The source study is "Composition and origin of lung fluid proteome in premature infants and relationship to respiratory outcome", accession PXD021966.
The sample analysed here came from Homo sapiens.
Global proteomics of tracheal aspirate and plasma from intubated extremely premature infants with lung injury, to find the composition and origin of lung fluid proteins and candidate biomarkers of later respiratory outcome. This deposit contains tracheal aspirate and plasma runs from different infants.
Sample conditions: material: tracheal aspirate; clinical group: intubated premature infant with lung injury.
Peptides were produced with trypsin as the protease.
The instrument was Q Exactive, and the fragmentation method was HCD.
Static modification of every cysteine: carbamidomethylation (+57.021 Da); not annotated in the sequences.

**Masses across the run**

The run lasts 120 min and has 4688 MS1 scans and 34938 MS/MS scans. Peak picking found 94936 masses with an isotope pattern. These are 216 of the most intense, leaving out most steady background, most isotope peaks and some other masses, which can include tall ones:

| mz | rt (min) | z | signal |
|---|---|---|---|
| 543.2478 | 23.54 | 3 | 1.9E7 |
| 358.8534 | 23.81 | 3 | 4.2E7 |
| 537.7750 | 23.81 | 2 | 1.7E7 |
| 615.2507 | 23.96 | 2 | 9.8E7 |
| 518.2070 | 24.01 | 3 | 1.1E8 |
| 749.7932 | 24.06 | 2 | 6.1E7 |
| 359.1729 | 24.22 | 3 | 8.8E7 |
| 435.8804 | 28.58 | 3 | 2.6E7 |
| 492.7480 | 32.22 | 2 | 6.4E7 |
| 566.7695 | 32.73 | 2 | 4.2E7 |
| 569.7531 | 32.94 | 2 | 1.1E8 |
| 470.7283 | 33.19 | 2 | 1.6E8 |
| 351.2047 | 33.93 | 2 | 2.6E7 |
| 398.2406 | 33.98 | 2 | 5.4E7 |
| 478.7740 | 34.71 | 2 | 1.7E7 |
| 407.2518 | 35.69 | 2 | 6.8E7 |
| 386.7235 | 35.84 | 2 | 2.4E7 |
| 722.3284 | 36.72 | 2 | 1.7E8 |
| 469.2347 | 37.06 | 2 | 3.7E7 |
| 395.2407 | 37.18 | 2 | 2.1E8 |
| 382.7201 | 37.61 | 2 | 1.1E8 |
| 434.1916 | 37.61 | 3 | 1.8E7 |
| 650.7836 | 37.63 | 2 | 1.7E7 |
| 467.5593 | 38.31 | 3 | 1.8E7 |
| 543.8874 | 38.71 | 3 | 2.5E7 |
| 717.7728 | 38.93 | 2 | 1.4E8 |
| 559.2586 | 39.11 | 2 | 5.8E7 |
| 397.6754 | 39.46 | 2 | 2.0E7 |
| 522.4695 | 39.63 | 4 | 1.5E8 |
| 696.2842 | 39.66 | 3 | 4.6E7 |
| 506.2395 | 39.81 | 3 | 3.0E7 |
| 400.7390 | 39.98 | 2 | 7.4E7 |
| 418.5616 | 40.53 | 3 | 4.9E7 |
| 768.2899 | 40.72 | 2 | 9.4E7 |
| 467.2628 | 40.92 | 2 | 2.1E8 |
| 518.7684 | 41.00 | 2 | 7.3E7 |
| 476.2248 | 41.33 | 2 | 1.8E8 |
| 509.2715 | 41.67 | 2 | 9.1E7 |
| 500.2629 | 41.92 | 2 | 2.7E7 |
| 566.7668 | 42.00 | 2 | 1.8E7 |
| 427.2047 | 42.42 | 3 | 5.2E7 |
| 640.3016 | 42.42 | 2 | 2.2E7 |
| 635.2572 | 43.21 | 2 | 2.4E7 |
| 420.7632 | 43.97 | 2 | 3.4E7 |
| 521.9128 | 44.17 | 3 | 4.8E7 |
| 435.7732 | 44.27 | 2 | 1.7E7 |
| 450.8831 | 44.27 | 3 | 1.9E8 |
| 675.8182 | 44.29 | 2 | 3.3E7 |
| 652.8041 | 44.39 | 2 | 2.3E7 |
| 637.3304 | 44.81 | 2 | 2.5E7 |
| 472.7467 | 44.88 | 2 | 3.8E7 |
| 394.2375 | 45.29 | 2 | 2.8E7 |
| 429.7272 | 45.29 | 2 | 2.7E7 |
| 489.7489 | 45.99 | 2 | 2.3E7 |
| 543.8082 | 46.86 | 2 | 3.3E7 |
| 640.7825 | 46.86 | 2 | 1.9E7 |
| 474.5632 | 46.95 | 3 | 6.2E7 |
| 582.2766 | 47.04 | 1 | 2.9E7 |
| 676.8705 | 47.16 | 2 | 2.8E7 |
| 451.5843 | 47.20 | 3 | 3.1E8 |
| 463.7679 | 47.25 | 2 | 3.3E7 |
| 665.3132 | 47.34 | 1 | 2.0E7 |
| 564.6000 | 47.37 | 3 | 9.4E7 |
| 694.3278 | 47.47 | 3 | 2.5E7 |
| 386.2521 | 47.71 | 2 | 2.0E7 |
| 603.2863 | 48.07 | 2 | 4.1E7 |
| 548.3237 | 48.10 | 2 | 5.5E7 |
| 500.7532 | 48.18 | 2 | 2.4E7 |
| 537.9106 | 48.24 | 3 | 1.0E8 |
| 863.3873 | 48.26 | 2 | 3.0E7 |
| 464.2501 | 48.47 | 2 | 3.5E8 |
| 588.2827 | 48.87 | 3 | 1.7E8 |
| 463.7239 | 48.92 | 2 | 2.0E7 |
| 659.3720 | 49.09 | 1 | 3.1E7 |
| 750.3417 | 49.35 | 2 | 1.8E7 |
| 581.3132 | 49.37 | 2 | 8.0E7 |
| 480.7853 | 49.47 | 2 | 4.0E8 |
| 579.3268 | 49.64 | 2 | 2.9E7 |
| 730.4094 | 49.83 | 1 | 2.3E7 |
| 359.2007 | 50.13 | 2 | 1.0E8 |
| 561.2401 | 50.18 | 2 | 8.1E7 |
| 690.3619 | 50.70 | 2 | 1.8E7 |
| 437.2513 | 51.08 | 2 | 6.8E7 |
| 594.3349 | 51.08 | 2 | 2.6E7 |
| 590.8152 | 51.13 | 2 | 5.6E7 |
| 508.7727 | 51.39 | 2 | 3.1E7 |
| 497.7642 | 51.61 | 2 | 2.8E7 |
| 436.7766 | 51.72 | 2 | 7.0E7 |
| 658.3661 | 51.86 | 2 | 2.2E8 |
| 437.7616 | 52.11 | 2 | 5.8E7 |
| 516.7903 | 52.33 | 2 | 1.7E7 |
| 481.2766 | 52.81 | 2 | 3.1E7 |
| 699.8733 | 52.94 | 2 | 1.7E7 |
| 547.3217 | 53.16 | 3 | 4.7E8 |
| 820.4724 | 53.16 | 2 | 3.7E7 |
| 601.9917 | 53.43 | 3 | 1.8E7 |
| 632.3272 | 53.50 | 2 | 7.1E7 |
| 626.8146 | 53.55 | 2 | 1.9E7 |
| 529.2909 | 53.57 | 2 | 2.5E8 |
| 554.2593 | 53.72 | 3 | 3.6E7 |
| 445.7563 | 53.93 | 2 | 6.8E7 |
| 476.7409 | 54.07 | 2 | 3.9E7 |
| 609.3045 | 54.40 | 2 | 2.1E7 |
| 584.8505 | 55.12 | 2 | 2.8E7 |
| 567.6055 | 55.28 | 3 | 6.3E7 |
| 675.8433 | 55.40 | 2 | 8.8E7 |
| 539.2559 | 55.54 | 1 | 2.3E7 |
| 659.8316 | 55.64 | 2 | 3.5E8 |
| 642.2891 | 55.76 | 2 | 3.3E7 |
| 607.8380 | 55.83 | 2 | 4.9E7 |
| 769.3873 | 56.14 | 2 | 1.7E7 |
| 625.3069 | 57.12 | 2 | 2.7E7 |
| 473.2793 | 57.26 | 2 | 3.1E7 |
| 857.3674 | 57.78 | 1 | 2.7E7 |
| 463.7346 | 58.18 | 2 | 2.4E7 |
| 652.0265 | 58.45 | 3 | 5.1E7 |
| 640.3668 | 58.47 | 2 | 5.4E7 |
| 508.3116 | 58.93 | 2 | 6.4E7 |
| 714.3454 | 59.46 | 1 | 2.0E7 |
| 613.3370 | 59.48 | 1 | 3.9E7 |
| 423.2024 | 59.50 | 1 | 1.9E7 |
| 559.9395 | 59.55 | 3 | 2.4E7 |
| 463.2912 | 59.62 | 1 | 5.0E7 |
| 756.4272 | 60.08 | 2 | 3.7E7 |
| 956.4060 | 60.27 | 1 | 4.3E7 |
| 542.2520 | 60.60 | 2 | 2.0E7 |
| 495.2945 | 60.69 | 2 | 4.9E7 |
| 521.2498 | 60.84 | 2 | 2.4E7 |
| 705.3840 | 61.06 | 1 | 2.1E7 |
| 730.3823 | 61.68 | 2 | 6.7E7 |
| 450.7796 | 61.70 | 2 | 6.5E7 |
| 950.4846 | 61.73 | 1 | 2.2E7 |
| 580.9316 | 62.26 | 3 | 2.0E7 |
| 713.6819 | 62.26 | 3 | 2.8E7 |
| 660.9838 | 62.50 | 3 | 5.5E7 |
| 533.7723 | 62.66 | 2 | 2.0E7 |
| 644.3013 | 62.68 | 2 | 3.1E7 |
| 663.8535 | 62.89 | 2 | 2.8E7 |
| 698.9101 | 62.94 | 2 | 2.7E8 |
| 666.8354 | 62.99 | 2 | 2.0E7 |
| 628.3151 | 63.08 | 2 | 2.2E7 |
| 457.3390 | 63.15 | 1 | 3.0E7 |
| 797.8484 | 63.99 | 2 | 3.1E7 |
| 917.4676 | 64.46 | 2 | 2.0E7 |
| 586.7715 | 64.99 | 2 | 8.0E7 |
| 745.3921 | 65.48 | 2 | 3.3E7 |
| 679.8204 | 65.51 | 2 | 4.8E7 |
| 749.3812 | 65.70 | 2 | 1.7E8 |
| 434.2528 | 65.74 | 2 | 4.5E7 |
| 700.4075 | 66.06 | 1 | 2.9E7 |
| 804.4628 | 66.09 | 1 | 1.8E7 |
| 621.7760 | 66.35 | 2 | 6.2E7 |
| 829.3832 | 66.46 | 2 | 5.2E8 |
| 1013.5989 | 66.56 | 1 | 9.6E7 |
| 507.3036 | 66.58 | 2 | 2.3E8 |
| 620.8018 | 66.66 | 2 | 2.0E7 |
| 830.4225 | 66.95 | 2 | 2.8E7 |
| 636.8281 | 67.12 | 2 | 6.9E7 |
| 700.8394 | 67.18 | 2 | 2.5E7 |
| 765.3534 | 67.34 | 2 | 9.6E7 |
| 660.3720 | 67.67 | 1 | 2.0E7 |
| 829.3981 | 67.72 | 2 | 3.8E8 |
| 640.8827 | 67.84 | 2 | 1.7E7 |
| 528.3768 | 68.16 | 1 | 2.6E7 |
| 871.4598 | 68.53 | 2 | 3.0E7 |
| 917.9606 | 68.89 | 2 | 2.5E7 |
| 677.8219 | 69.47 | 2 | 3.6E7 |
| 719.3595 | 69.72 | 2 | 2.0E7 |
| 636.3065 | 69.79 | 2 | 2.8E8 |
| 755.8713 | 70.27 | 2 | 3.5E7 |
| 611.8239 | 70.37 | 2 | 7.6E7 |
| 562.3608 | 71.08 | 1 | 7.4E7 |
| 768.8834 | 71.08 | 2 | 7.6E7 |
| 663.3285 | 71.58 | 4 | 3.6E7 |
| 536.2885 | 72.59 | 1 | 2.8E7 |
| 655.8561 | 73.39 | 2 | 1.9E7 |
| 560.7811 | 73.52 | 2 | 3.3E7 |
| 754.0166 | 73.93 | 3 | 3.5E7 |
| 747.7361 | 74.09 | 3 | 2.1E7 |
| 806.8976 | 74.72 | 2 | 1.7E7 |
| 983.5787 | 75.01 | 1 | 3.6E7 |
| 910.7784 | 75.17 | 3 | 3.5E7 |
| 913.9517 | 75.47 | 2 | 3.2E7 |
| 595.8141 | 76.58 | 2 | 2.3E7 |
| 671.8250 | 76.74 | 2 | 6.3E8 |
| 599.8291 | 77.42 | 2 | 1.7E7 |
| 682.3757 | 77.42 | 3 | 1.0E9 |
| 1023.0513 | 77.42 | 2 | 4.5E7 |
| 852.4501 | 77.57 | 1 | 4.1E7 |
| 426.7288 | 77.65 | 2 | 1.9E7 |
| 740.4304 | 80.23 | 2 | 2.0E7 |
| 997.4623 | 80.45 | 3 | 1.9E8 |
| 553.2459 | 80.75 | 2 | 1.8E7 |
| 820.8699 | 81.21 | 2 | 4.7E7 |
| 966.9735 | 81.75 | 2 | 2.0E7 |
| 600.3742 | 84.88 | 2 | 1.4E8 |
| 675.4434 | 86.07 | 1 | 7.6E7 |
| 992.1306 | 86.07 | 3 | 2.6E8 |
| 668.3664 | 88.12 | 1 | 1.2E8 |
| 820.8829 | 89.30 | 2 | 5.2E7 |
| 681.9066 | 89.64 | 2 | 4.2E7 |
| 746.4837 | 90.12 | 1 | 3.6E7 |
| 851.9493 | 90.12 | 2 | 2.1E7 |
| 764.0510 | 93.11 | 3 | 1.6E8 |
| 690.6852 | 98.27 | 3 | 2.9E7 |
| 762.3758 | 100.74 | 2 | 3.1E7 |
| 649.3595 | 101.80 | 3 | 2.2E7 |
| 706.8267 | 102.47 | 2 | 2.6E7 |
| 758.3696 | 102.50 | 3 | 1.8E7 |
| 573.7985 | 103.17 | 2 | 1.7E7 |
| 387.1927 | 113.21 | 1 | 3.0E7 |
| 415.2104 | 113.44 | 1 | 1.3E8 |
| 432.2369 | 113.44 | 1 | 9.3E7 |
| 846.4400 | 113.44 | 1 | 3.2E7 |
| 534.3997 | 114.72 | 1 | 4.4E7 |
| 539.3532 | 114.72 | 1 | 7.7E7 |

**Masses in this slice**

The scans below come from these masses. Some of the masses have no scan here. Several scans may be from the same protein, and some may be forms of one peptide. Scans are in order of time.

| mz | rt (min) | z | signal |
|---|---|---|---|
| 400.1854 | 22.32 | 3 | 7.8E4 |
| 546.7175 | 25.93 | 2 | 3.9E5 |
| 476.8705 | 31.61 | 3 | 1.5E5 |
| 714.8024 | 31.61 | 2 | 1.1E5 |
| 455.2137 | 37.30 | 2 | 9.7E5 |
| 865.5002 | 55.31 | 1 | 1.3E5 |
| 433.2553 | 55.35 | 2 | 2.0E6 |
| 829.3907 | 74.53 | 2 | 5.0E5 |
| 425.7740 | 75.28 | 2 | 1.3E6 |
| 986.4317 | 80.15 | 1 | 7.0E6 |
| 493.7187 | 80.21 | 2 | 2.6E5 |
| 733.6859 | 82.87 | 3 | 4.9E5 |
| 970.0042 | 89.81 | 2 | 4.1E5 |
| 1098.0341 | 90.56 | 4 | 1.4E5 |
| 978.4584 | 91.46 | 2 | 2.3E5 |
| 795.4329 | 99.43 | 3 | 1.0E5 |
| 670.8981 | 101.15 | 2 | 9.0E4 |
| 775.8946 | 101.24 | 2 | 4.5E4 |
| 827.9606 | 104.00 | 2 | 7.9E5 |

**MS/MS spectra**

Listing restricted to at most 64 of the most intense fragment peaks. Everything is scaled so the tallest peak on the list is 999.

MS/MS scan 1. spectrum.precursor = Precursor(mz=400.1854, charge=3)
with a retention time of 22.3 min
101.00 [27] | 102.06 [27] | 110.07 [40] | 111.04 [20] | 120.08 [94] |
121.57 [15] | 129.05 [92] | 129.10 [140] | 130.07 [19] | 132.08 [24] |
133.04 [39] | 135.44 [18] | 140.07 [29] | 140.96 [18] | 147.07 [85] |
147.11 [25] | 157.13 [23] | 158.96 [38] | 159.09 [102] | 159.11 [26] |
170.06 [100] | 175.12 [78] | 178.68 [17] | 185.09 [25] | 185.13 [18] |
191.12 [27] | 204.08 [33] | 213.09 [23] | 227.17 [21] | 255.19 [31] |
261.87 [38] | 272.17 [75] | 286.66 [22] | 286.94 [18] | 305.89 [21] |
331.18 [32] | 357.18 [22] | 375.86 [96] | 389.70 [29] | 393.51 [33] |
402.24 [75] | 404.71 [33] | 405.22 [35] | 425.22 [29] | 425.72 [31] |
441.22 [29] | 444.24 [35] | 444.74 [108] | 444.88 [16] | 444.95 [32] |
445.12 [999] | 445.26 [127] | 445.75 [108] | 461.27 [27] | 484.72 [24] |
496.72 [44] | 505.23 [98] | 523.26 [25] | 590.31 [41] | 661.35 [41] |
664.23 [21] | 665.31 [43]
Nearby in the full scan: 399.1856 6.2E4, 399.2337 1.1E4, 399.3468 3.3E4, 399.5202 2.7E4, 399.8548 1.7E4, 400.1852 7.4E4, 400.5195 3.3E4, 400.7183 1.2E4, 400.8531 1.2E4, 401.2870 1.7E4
Rank 1: ETCFAEEGKK (prob. 0.90)
Assigned peaks: a1 102.06, immonium F 120.08, y1-H2O 129.10, immonium C(cam) 133.04, y1 147.11, b2-H2O 213.09, y5-H2O++ 286.66, y6++ 331.18, y7++ 404.71, y4-NH3 444.24, y4 461.27, y8++ 484.72, y5 590.31, y6 661.35

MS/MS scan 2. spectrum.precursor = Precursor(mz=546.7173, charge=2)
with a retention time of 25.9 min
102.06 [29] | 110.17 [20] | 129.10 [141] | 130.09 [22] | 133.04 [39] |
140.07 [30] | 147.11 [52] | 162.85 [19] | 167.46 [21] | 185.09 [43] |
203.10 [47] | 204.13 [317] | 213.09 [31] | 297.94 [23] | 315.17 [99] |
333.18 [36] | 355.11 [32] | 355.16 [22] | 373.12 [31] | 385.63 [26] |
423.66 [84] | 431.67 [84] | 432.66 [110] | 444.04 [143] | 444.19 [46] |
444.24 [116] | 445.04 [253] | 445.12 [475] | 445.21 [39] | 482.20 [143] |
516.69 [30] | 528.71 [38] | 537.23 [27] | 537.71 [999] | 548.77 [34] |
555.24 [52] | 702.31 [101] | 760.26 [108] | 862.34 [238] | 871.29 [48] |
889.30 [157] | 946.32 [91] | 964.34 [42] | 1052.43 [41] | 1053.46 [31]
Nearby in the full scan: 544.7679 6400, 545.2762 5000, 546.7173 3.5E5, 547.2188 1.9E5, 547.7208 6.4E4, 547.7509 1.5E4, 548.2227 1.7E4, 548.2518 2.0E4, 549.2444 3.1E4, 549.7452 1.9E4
Against scan 1, the neutral mass is about 106.11 Da lighter. Recurring here: that scan's y1. Shifted by that mass, divided by the ion's charge: that scan's y6 to 555.24 (y5 here), y8++ to 431.67 (y7++ here).
Rank 1: ETCFAEEGK, carrying a sodium ion in place of a proton (+21.982 Da) at an undetermined site (prob. 0.90)
Assigned peaks: a1 102.06, y1-H2O 129.10, y1-NH3 130.09, immonium C(cam) 133.04, y1 147.11, a2 203.10, y2 204.13, b2-H2O 213.09, y3-H2O 315.17, y3 333.18, b3-H2O 373.12, y7++ 431.67, y8++ 482.20, y5-H2O 537.23, parent-H2O++ 537.71, y5 555.24, y6 702.31, b6 760.26, y7 862.34, b7-H2O 871.29, b7 889.30, b8 946.32

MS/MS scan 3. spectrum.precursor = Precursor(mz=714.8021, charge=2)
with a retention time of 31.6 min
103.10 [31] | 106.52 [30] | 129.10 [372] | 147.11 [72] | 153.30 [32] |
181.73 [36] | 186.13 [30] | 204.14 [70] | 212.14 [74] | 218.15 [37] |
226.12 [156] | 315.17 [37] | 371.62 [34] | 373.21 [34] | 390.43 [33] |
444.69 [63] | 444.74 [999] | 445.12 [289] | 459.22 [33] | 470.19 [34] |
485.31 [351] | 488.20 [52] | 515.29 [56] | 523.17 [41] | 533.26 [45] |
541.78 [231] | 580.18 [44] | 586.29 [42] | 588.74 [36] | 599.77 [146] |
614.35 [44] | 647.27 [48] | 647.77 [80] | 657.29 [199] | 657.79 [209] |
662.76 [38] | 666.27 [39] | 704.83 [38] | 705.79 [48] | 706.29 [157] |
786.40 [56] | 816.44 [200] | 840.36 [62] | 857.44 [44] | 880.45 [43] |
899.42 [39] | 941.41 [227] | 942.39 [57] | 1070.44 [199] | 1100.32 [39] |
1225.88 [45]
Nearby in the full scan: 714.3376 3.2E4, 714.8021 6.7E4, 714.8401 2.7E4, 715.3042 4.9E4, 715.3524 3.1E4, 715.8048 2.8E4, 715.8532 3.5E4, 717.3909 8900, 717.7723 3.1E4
Rank 1: DDKETCFAEEGK (prob. 0.99)
Assigned peaks: y1-H2O 129.10, y1 147.11, y2-H2O 186.13, y2 204.14, y3-H2O 315.17, b4-H2O 470.19, b4 488.20, y5 533.26, y10++ 599.77, y11++ 657.29, y11++ iso1 657.79, parent-H2O++ 705.79, parent-NH3++ 706.29, y7 840.36, y8 941.41, y9 1070.44

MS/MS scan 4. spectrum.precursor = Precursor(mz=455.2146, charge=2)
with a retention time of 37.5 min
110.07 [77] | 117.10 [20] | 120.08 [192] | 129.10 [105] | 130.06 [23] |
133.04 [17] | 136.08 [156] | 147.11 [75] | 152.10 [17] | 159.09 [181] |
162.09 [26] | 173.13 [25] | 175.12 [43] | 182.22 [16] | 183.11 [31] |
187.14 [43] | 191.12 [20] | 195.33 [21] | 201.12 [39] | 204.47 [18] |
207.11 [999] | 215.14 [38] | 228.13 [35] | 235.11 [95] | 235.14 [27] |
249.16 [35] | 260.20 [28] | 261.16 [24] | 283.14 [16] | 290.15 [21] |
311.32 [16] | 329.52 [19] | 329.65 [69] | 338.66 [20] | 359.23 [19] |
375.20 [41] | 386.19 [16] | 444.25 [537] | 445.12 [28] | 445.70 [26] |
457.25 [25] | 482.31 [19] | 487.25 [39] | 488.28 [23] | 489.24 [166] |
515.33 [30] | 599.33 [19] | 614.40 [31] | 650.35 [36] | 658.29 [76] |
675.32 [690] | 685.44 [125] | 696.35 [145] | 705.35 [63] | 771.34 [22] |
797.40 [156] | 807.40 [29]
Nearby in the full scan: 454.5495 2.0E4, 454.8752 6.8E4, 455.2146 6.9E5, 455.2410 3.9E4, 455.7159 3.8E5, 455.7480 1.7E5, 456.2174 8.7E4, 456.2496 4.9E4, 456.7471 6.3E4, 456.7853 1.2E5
Rank 1: SFWNNNK (prob. 0.98)
Assigned peaks: immonium F 120.08, y1-H2O 129.10, y1 147.11, immonium W 159.09, a2 207.11, b2 235.11, y2 261.16, y5-NH3++ 329.65, y3 375.20, y4 489.24, y5-NH3 658.29, y5 675.32

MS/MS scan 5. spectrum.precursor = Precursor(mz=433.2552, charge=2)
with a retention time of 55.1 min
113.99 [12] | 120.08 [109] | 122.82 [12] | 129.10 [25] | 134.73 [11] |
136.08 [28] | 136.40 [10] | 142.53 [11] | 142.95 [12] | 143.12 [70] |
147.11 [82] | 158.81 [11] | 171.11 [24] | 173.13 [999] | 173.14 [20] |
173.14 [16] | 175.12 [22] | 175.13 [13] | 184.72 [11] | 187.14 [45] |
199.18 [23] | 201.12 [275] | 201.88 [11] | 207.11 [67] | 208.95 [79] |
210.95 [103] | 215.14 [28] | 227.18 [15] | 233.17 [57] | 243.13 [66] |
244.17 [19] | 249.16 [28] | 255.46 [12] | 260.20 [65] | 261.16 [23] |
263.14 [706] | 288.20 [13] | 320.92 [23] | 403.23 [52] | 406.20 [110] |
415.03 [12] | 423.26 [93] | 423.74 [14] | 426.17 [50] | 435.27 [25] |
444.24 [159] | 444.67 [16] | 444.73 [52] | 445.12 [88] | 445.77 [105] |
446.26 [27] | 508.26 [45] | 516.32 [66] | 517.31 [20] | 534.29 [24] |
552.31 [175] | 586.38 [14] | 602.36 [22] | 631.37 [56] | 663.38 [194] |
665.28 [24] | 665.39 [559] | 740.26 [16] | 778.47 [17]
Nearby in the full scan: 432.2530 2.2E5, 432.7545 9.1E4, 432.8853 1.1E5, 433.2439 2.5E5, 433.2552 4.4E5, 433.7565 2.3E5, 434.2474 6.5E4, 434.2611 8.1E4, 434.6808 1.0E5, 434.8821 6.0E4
Rank 1: SLIEYIK (prob. 0.99)
Assigned peaks: y1-H2O 129.10, immonium Y 136.08, y1 147.11, a2 173.13, internal LI-CO 199.18, b2 201.12, internal IE-CO 215.14, internal LI 227.18, internal IE 243.13, y2 260.20, internal IEY 406.20, y3 423.26, y4-H2O 534.29, y4 552.31, y5 665.39, y6 778.47

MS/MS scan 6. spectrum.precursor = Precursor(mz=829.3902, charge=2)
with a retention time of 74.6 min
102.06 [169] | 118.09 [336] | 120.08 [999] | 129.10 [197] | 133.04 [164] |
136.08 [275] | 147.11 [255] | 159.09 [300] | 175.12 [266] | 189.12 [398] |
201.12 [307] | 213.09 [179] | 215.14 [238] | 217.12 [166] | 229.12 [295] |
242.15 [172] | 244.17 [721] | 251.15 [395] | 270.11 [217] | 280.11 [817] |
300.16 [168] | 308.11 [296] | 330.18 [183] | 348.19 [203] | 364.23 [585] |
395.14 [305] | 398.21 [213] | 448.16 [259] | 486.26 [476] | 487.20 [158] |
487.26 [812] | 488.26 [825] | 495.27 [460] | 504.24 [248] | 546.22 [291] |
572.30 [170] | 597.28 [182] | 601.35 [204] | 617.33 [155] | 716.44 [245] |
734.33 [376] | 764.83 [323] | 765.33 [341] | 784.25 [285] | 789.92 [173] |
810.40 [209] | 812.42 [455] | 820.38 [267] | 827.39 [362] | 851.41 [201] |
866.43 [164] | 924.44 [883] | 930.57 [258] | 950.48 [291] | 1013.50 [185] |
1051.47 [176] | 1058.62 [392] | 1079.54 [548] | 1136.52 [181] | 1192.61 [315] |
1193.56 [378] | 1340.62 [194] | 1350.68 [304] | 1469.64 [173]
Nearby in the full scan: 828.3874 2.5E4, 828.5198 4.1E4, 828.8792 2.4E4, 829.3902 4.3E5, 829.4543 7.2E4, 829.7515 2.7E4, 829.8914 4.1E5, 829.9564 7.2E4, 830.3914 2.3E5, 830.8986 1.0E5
Rank 1: IHIMPSMNPDGFEAV (prob. 0.99)
Assigned peaks: immonium E 102.06, y1 118.09, immonium F 120.08, y2 189.12, b2 251.15, internal PDG 270.11, y3-H2O 300.16, b3 364.23, b4 495.27, y5-H2O 504.24, internal PDGFE 546.22, b11++ 597.28, y7 734.33, b7 810.40, parent-H2O++ 820.38, b8 924.44, b10 1136.52, b11 1193.56, b12 1340.62, b13 1469.64

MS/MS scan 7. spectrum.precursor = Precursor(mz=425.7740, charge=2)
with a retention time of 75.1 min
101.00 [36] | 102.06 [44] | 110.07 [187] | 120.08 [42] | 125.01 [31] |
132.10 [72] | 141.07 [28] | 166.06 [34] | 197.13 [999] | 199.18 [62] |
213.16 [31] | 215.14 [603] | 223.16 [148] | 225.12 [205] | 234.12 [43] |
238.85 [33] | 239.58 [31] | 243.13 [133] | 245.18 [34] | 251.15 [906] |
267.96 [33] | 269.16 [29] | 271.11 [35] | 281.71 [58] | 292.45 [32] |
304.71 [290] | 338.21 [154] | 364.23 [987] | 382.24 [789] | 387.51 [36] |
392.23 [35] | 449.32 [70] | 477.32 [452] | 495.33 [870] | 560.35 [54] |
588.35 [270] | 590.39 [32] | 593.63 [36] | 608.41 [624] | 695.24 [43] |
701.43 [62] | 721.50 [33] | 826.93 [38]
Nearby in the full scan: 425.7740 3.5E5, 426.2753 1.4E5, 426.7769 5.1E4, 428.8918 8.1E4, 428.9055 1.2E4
Rank 1: ELLLHLI (prob. 0.99)
Assigned peaks: a1 102.06, immonium H 110.07, y1 132.10, a2 215.14, internal LH-CO 223.16, b2-H2O 225.12, b2 243.13, y2 245.18, internal LH 251.15, y5++ 304.71, b3-H2O 338.21, y3-H2O 364.23, y3 382.24, y4-H2O 477.32, y4 495.33, b5-H2O 588.35, y5 608.41, b6-H2O 701.43, y6 721.50

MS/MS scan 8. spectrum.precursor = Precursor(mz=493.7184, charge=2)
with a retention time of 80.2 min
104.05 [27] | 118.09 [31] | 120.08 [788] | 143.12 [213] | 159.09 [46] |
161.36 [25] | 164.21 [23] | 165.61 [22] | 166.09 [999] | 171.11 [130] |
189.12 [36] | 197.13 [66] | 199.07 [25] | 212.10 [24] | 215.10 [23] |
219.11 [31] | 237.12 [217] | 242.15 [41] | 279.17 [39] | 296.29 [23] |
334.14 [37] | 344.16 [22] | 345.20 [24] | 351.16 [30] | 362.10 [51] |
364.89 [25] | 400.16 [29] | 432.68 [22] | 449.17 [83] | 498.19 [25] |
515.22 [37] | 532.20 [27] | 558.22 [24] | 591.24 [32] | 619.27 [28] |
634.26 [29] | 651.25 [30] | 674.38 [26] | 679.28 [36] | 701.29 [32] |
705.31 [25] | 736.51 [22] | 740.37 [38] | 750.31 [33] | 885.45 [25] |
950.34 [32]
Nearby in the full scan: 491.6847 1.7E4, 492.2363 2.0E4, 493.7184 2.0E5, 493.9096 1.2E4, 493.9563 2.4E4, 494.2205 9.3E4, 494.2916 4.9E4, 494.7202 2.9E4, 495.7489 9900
Rank 1: AVMDDFAAF (prob. 0.98)
Assigned peaks: immonium M 104.05, immonium F 120.08, a2 143.12, y1 166.09, b2 171.11, y2-H2O 219.11, y2 237.12, internal DFA 334.14, internal MDD 362.10, internal DDFA 449.17, b6 679.28, b7 750.31

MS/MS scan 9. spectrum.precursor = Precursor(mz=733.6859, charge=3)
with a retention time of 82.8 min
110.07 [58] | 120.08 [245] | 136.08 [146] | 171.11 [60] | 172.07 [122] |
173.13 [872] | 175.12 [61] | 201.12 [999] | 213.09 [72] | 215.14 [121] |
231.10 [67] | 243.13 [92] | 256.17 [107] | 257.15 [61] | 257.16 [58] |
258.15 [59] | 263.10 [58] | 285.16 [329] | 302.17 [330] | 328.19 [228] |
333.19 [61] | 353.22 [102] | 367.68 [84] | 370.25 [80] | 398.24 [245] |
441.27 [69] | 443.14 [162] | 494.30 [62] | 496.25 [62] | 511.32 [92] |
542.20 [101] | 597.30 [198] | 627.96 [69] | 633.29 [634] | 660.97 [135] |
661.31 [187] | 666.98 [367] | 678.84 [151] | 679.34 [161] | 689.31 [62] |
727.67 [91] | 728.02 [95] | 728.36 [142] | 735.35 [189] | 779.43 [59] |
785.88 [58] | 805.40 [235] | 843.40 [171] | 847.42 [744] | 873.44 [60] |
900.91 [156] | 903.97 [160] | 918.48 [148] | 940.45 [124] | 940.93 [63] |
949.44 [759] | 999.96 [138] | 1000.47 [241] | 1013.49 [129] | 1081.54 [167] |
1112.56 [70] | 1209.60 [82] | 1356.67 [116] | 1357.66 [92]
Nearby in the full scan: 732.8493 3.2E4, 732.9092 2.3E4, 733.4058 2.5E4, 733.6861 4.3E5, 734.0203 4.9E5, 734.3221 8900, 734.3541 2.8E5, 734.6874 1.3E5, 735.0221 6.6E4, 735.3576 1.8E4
Rank 1: SLTPDDDVFQYLAHTYASR (prob. 0.99)
Assigned peaks: immonium H 110.07, immonium F 120.08, immonium Y 136.08, a2 173.13, y1 175.12, b2 201.12, internal PD 213.09, internal LT 215.14, b3 302.17, y3 333.19, y6++ 367.68, internal PDDD 443.14, y4 496.25, y5 597.30, y16+++ 633.29, y17+++ 666.98, y11++ 678.84, y11++ iso1 679.34, parent-H2O+++ 727.67, parent-NH3+++ 728.02, y12++ 728.36, y13++ 785.88, y7 805.40, y14++ 843.40, y15++ 900.91, y8 918.48, y16-NH3++ 940.93, y16++ 949.44, y17++ 999.96, y17++ iso1 1000.47, y9 1081.54, y10 1209.60, y11 1356.67

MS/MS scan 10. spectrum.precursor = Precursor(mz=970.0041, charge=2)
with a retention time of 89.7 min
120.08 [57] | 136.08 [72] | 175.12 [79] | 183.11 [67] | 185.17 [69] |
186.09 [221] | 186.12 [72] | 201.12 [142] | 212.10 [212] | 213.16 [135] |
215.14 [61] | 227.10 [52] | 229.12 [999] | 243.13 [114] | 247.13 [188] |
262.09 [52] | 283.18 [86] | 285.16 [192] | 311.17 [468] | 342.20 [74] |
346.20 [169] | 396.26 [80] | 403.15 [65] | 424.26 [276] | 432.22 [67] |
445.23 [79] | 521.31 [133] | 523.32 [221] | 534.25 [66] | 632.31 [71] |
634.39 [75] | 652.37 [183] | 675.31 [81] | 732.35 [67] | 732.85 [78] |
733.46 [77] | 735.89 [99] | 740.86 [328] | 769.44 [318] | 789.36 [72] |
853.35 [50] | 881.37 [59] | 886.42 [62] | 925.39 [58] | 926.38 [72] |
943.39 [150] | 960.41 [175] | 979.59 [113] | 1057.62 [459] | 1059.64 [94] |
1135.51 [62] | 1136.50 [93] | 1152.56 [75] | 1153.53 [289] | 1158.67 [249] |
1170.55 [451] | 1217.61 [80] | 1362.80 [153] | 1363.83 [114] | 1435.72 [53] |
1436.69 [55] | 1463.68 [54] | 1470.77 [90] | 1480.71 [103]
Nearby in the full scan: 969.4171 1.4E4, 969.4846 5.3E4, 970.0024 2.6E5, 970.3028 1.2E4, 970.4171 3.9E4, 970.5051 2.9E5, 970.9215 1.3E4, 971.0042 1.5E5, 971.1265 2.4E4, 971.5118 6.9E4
Rank 1: GQVFDQNGNPLPNVIVEV (prob. 0.99)
Assigned peaks: immonium F 120.08, internal VI-CO 185.17, b2 186.09, internal NP 212.10, internal VI 213.16, y2-H2O 229.12, y2 247.13, b3 285.16, internal PNV 311.17, internal IVE 342.20, y3 346.20, internal LPNV 424.26, b4 432.22, internal PLPNV 521.31, internal PNVIV 523.32, internal PLPNVI 634.39, internal PNVIVE 652.37, b6 675.31, y7 769.44, b9-NH3 943.39, b9 960.41, y9 979.59, b11-NH3 1153.53, b11 1170.55, b14-NH3 1463.68, b14 1480.71

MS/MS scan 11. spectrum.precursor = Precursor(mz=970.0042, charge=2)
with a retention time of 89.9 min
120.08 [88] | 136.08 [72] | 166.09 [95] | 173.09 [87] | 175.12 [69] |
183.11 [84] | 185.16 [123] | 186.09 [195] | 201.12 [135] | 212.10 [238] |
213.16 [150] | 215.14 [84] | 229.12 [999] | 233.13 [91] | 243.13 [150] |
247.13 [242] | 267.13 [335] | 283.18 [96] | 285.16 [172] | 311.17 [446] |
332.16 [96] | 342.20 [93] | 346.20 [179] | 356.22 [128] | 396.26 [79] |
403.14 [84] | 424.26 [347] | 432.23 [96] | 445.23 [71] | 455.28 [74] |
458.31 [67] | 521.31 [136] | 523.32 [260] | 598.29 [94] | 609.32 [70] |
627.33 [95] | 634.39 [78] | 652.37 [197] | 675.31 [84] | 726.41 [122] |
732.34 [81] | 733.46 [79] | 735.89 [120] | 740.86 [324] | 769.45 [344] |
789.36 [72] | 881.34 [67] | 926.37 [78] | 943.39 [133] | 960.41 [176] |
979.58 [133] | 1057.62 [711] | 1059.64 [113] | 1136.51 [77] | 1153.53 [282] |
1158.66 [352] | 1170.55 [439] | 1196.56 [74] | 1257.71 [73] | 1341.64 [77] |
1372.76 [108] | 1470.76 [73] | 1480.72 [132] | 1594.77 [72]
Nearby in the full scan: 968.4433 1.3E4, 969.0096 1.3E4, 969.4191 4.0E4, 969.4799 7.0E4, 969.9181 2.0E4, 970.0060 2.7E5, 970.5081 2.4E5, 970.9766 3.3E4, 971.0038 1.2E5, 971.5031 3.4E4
Same precursor as scan 10 and at about the same time. Recurring here: scan 10's b6, b9, b11, b14, y2, y3, y7 and y9.
Rank 1: GQVFDQNGNPLPNVIVEV (prob. 0.99)
Assigned peaks: immonium F 120.08, b2 186.09, y2-H2O 229.12, y2 247.13, b3 285.16, internal PNV 311.17, internal IVE 342.20, y3 346.20, internal LPNV 424.26, b4 432.23, internal PLPNV 521.31, internal PNVIV 523.32, internal PNVIVE 652.37, b6 675.31, y7 769.45, b7 789.36, b9-NH3 943.39, b9 960.41, y9 979.58, b11-NH3 1153.53, b11 1170.55, b14 1480.72

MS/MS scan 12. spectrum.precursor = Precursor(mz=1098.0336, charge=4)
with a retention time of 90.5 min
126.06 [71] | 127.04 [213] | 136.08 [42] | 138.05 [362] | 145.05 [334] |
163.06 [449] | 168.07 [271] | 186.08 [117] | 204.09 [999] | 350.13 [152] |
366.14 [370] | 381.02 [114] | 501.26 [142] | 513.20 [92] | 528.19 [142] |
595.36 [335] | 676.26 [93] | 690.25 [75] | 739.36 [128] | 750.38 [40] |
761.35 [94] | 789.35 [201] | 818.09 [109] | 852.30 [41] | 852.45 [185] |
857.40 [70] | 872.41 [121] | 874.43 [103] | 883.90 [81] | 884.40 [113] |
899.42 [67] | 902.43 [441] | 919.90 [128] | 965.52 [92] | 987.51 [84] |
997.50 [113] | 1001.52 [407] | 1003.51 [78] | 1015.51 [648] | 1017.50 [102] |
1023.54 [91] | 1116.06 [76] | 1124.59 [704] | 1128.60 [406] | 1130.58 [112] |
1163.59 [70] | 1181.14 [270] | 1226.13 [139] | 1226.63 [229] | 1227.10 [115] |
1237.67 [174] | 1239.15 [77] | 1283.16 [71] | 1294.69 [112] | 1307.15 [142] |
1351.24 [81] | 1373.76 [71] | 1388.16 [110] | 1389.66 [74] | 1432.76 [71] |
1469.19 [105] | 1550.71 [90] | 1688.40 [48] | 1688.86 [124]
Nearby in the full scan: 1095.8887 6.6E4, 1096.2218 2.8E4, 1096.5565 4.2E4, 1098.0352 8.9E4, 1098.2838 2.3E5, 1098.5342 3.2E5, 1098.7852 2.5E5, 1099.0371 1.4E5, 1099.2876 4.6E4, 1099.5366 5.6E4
Rank 1: none found

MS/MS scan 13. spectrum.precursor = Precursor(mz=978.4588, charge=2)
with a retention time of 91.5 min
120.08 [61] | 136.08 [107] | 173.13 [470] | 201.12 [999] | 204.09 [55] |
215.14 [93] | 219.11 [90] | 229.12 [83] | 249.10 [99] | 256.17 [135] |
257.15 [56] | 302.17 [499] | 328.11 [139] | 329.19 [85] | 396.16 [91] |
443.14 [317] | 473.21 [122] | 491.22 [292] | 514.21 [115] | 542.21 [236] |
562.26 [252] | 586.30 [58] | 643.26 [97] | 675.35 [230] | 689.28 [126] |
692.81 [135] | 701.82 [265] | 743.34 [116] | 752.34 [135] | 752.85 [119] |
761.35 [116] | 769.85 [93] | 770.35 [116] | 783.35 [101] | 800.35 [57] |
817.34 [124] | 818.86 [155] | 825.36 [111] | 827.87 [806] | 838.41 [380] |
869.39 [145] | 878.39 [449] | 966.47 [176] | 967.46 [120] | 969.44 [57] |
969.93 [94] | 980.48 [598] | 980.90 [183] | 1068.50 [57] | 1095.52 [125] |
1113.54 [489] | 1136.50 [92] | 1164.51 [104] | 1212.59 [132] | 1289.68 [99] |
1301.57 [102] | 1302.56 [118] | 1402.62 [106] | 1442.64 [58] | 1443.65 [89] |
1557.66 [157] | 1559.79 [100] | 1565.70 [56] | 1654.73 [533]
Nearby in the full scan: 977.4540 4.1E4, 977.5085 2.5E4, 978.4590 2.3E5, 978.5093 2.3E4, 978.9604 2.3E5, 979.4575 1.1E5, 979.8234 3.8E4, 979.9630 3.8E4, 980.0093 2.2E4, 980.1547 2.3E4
Against scan 9, the neutral mass is about 243.13 Da lighter. Recurring here: that scan's b2 and b3. Moved by the same mass: scan 9's y7 to 562.26 (y5 here), y8 to 675.35 (y6 here), y9 to 838.41 (y7 here), y10 to 966.47 (y8 here), y11 to 1113.54 (y9 here).
Rank 1: SLTPDDDVFQYLAHTYA (prob. 0.99)
Assigned peaks: immonium F 120.08, immonium Y 136.08, a2 173.13, b2 201.12, internal LT 215.14, b3 302.17, internal PDD 328.11, internal PDDD 443.14, y4-H2O 473.21, y4 491.22, internal PDDDV 542.21, y5 562.26, y6 675.35, internal PDDDVF 689.28, y13-H2O++ 770.35, y14-H2O++ 818.86, b8-H2O 825.36, y14++ 827.87, y7 838.41, y15-H2O++ 869.39, y15++ 878.39, y8 966.47, parent-H2O++ 969.44, parent-NH3++ 969.93, y9-H2O 1095.52, y9 1113.54, y10 1212.59, y12 1442.64, y12 iso1 1443.65, y13 1557.66, y14 1654.73

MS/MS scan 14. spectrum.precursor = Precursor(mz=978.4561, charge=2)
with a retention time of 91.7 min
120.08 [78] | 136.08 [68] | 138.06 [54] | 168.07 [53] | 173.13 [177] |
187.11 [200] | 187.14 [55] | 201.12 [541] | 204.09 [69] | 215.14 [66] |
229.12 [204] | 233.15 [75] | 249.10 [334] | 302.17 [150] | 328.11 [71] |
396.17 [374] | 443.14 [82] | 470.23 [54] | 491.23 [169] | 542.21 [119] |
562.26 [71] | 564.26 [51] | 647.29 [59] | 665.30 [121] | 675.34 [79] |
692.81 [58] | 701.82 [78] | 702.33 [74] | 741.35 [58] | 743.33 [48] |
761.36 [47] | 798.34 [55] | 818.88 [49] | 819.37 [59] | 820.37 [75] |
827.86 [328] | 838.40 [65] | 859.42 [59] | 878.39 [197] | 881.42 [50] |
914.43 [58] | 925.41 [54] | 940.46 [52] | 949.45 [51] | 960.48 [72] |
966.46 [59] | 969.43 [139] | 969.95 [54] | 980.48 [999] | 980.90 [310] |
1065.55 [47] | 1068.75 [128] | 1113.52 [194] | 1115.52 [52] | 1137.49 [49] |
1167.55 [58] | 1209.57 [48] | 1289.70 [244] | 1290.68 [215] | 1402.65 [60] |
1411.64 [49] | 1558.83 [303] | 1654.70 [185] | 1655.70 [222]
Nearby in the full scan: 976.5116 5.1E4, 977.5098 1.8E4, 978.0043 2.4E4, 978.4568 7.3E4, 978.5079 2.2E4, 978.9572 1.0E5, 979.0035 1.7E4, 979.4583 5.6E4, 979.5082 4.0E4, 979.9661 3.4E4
The same precursor as scan 13 and at about the same time. Recurring here: that scan's y5, y6, y7, y8, y9, y14, y14++ and y15++.
Rank 1: SLTPDDDVFQYLAHTYA (prob. 0.99)
Assigned peaks: immonium F 120.08, immonium Y 136.08, a2 173.13, b2 201.12, b3 302.17, internal PDD 328.11, internal PDDD 443.14, y4 491.23, internal PDDDV 542.21, y5 562.26, y6 675.34, y14-H2O++ 818.88, y14-NH3++ 819.37, y14++ 827.86, y7 838.40, y15++ 878.39, b16-NH3++ 925.41, y8-NH3 949.45, y8 966.46, parent-H2O++ 969.43, parent-NH3++ 969.95, y9 1113.52, y14 1654.70, y14 iso1 1655.70

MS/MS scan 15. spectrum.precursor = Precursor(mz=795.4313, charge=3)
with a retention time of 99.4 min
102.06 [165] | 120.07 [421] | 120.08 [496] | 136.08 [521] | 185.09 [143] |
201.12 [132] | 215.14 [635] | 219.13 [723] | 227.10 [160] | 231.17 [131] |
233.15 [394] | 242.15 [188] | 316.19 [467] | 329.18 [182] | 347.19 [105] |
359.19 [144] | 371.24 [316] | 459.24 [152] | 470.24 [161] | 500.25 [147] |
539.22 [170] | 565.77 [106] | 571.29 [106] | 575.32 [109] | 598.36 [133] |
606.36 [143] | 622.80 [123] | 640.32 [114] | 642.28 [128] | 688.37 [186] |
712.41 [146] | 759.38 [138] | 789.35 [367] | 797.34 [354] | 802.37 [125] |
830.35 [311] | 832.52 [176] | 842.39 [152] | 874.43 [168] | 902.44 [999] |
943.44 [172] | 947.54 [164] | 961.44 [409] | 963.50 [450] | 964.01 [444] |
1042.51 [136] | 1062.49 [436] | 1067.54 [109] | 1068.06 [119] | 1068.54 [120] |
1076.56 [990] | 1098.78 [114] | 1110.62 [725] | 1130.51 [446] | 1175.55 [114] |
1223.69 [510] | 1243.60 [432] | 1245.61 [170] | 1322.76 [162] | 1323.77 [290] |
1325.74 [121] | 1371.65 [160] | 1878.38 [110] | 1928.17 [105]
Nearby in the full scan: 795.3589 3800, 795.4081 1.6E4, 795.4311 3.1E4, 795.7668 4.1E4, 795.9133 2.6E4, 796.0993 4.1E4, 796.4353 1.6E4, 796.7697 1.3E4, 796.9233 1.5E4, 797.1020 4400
Rank 1: ELLLHLIDYLVTSDGKDPEIT (prob. 0.90)
Assigned peaks: a1 102.06, y1 120.07, immonium Y 136.08, internal VT 201.12, a2 215.14, internal PE 227.10, y2 233.15, y4 459.24, b5 606.36, b12++ 712.41, y7 759.38, b7 832.52, y8 874.43, y9-H2O 943.44, b8 947.54, y9 961.44, y10 1062.49, b19-H2O++ 1067.54, b19-NH3++ 1068.06, b19++ 1076.56, b9 1110.62, b10 1223.69, b11 1322.76

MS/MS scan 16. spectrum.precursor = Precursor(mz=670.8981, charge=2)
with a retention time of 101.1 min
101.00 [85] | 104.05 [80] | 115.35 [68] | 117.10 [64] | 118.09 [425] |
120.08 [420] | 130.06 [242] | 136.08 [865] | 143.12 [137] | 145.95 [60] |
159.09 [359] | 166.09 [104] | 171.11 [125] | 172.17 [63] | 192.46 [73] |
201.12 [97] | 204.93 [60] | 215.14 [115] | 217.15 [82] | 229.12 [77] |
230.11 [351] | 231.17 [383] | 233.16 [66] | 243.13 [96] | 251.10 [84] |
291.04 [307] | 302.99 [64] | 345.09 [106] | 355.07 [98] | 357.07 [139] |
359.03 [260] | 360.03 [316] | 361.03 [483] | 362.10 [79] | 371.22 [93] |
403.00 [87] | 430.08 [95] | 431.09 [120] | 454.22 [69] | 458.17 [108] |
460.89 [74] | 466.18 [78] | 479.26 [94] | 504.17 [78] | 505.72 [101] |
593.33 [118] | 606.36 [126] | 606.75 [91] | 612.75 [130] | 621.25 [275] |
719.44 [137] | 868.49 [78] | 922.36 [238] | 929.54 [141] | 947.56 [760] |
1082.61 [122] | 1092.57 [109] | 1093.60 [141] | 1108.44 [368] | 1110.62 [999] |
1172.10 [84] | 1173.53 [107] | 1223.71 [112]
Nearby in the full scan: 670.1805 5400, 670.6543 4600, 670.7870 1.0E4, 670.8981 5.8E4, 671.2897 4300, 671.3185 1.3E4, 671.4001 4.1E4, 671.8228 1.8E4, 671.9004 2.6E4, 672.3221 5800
Against scan 15, this peptide measures about 1043.49 Da lighter. Recurring here: scan 15's b5, b8, b9 and b10.
Rank 1: ELLLHLIDYLV (prob. 0.99)
Assigned peaks: y1 118.09, immonium Y 136.08, a2 215.14, y2 231.17, b2 243.13, b5 606.36, b6 719.44, b8-H2O 929.54, b8 947.56, b9 1110.62, b10 1223.71

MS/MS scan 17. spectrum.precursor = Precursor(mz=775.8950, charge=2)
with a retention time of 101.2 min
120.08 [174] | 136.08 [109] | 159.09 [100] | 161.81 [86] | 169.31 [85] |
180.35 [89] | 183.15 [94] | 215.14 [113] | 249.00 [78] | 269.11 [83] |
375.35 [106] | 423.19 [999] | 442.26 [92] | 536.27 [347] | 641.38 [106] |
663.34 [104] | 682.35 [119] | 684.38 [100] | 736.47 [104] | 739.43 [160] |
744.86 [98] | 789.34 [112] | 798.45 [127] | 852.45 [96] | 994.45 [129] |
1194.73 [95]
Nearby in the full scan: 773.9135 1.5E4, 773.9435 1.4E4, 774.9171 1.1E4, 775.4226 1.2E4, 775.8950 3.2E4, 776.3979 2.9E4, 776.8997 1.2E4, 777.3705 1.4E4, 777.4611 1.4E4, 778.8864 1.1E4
Rank 1: YGEYYLLLLPGSY (prob. 0.85)
Assigned peaks: immonium Y 136.08, y2 269.11, y4 423.19, y5 536.27, b6 789.34

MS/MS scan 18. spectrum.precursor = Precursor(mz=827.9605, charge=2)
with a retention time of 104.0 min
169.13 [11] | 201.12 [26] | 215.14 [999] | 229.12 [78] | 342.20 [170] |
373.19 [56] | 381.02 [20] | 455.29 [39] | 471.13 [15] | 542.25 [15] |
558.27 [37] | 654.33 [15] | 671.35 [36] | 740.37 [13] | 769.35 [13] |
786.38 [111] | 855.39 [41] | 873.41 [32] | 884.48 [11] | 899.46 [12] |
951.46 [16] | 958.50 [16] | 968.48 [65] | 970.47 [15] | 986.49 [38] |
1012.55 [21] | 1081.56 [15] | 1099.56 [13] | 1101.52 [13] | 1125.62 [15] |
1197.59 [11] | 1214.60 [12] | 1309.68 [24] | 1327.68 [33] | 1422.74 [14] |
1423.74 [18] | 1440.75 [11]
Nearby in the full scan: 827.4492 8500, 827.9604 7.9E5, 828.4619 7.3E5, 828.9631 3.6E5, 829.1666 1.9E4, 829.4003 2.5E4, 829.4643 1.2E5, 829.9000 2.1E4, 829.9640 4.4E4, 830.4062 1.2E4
Rank 1: DILLPFQGQLDSIPV (prob. 0.99)
Assigned peaks: a2 201.12, y2 215.14, b2 229.12, b3 342.20, internal PFQ 373.19, b4 455.29, internal PFQGQ 558.27, internal PFQGQL 671.35, b8 884.48, b9 1012.55, b10 1125.62, b12-H2O 1309.68, b12 1327.68, b13-NH3 1423.74

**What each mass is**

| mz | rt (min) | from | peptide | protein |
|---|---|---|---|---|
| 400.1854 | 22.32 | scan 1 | ETCFAEEGKK | ALB |
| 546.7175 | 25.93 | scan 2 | ETCFAEEGK with a sodium ion in place of a proton (+21.982 Da); the site is not settled | ALB |
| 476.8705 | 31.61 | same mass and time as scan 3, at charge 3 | DDKETCFAEEGK | ALB |
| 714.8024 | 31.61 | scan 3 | DDKETCFAEEGK | ALB |
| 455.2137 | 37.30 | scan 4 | SFWNNNK | CPM |
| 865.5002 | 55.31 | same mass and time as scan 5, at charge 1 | SLIEYIK | CPM |
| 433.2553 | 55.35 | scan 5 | SLIEYIK | CPM |
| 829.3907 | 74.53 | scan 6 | IHIMPSMNPDGFEAV | CPM |
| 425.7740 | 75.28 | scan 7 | ELLLHLI | CPM (or a close relative) |
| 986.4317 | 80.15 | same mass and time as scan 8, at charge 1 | AVMDDFAAF | ALB |
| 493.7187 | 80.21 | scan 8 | AVMDDFAAF | ALB |
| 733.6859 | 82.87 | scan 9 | SLTPDDDVFQYLAHTYASR | CPM |
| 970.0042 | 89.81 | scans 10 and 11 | GQVFDQNGNPLPNVIVEV | CPM |
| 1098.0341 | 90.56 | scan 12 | unassigned | - |
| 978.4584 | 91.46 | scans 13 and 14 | SLTPDDDVFQYLAHTYA | CPM |
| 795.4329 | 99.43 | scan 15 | ELLLHLIDYLVTSDGKDPEIT | CPM |
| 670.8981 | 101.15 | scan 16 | ELLLHLIDYLV | CPM |
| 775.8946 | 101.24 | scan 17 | YGEYYLLLLPGSY | CPM |
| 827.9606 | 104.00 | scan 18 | DILLPFQGQLDSIPV | CPM |

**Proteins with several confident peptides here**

- Scans 1, 2, 3 and 8: 4 peptides of Albumin (ALB, P02768). These scans cover residues 570-578 and 586-598 of its 609 residues.
- Scans 4, 5, 6, 7, 9, 10, 11, 13, 14, 15, 16, 17 and 18: 11 peptides of Carboxypeptidase M (CPM, P14384). These scans cover residues 91-111, 119-133, 214-232, 295-301, 303-309, 317-334, 348-360 and 391-405 of its 443 residues. 1 of the peptides could also come from a close relative.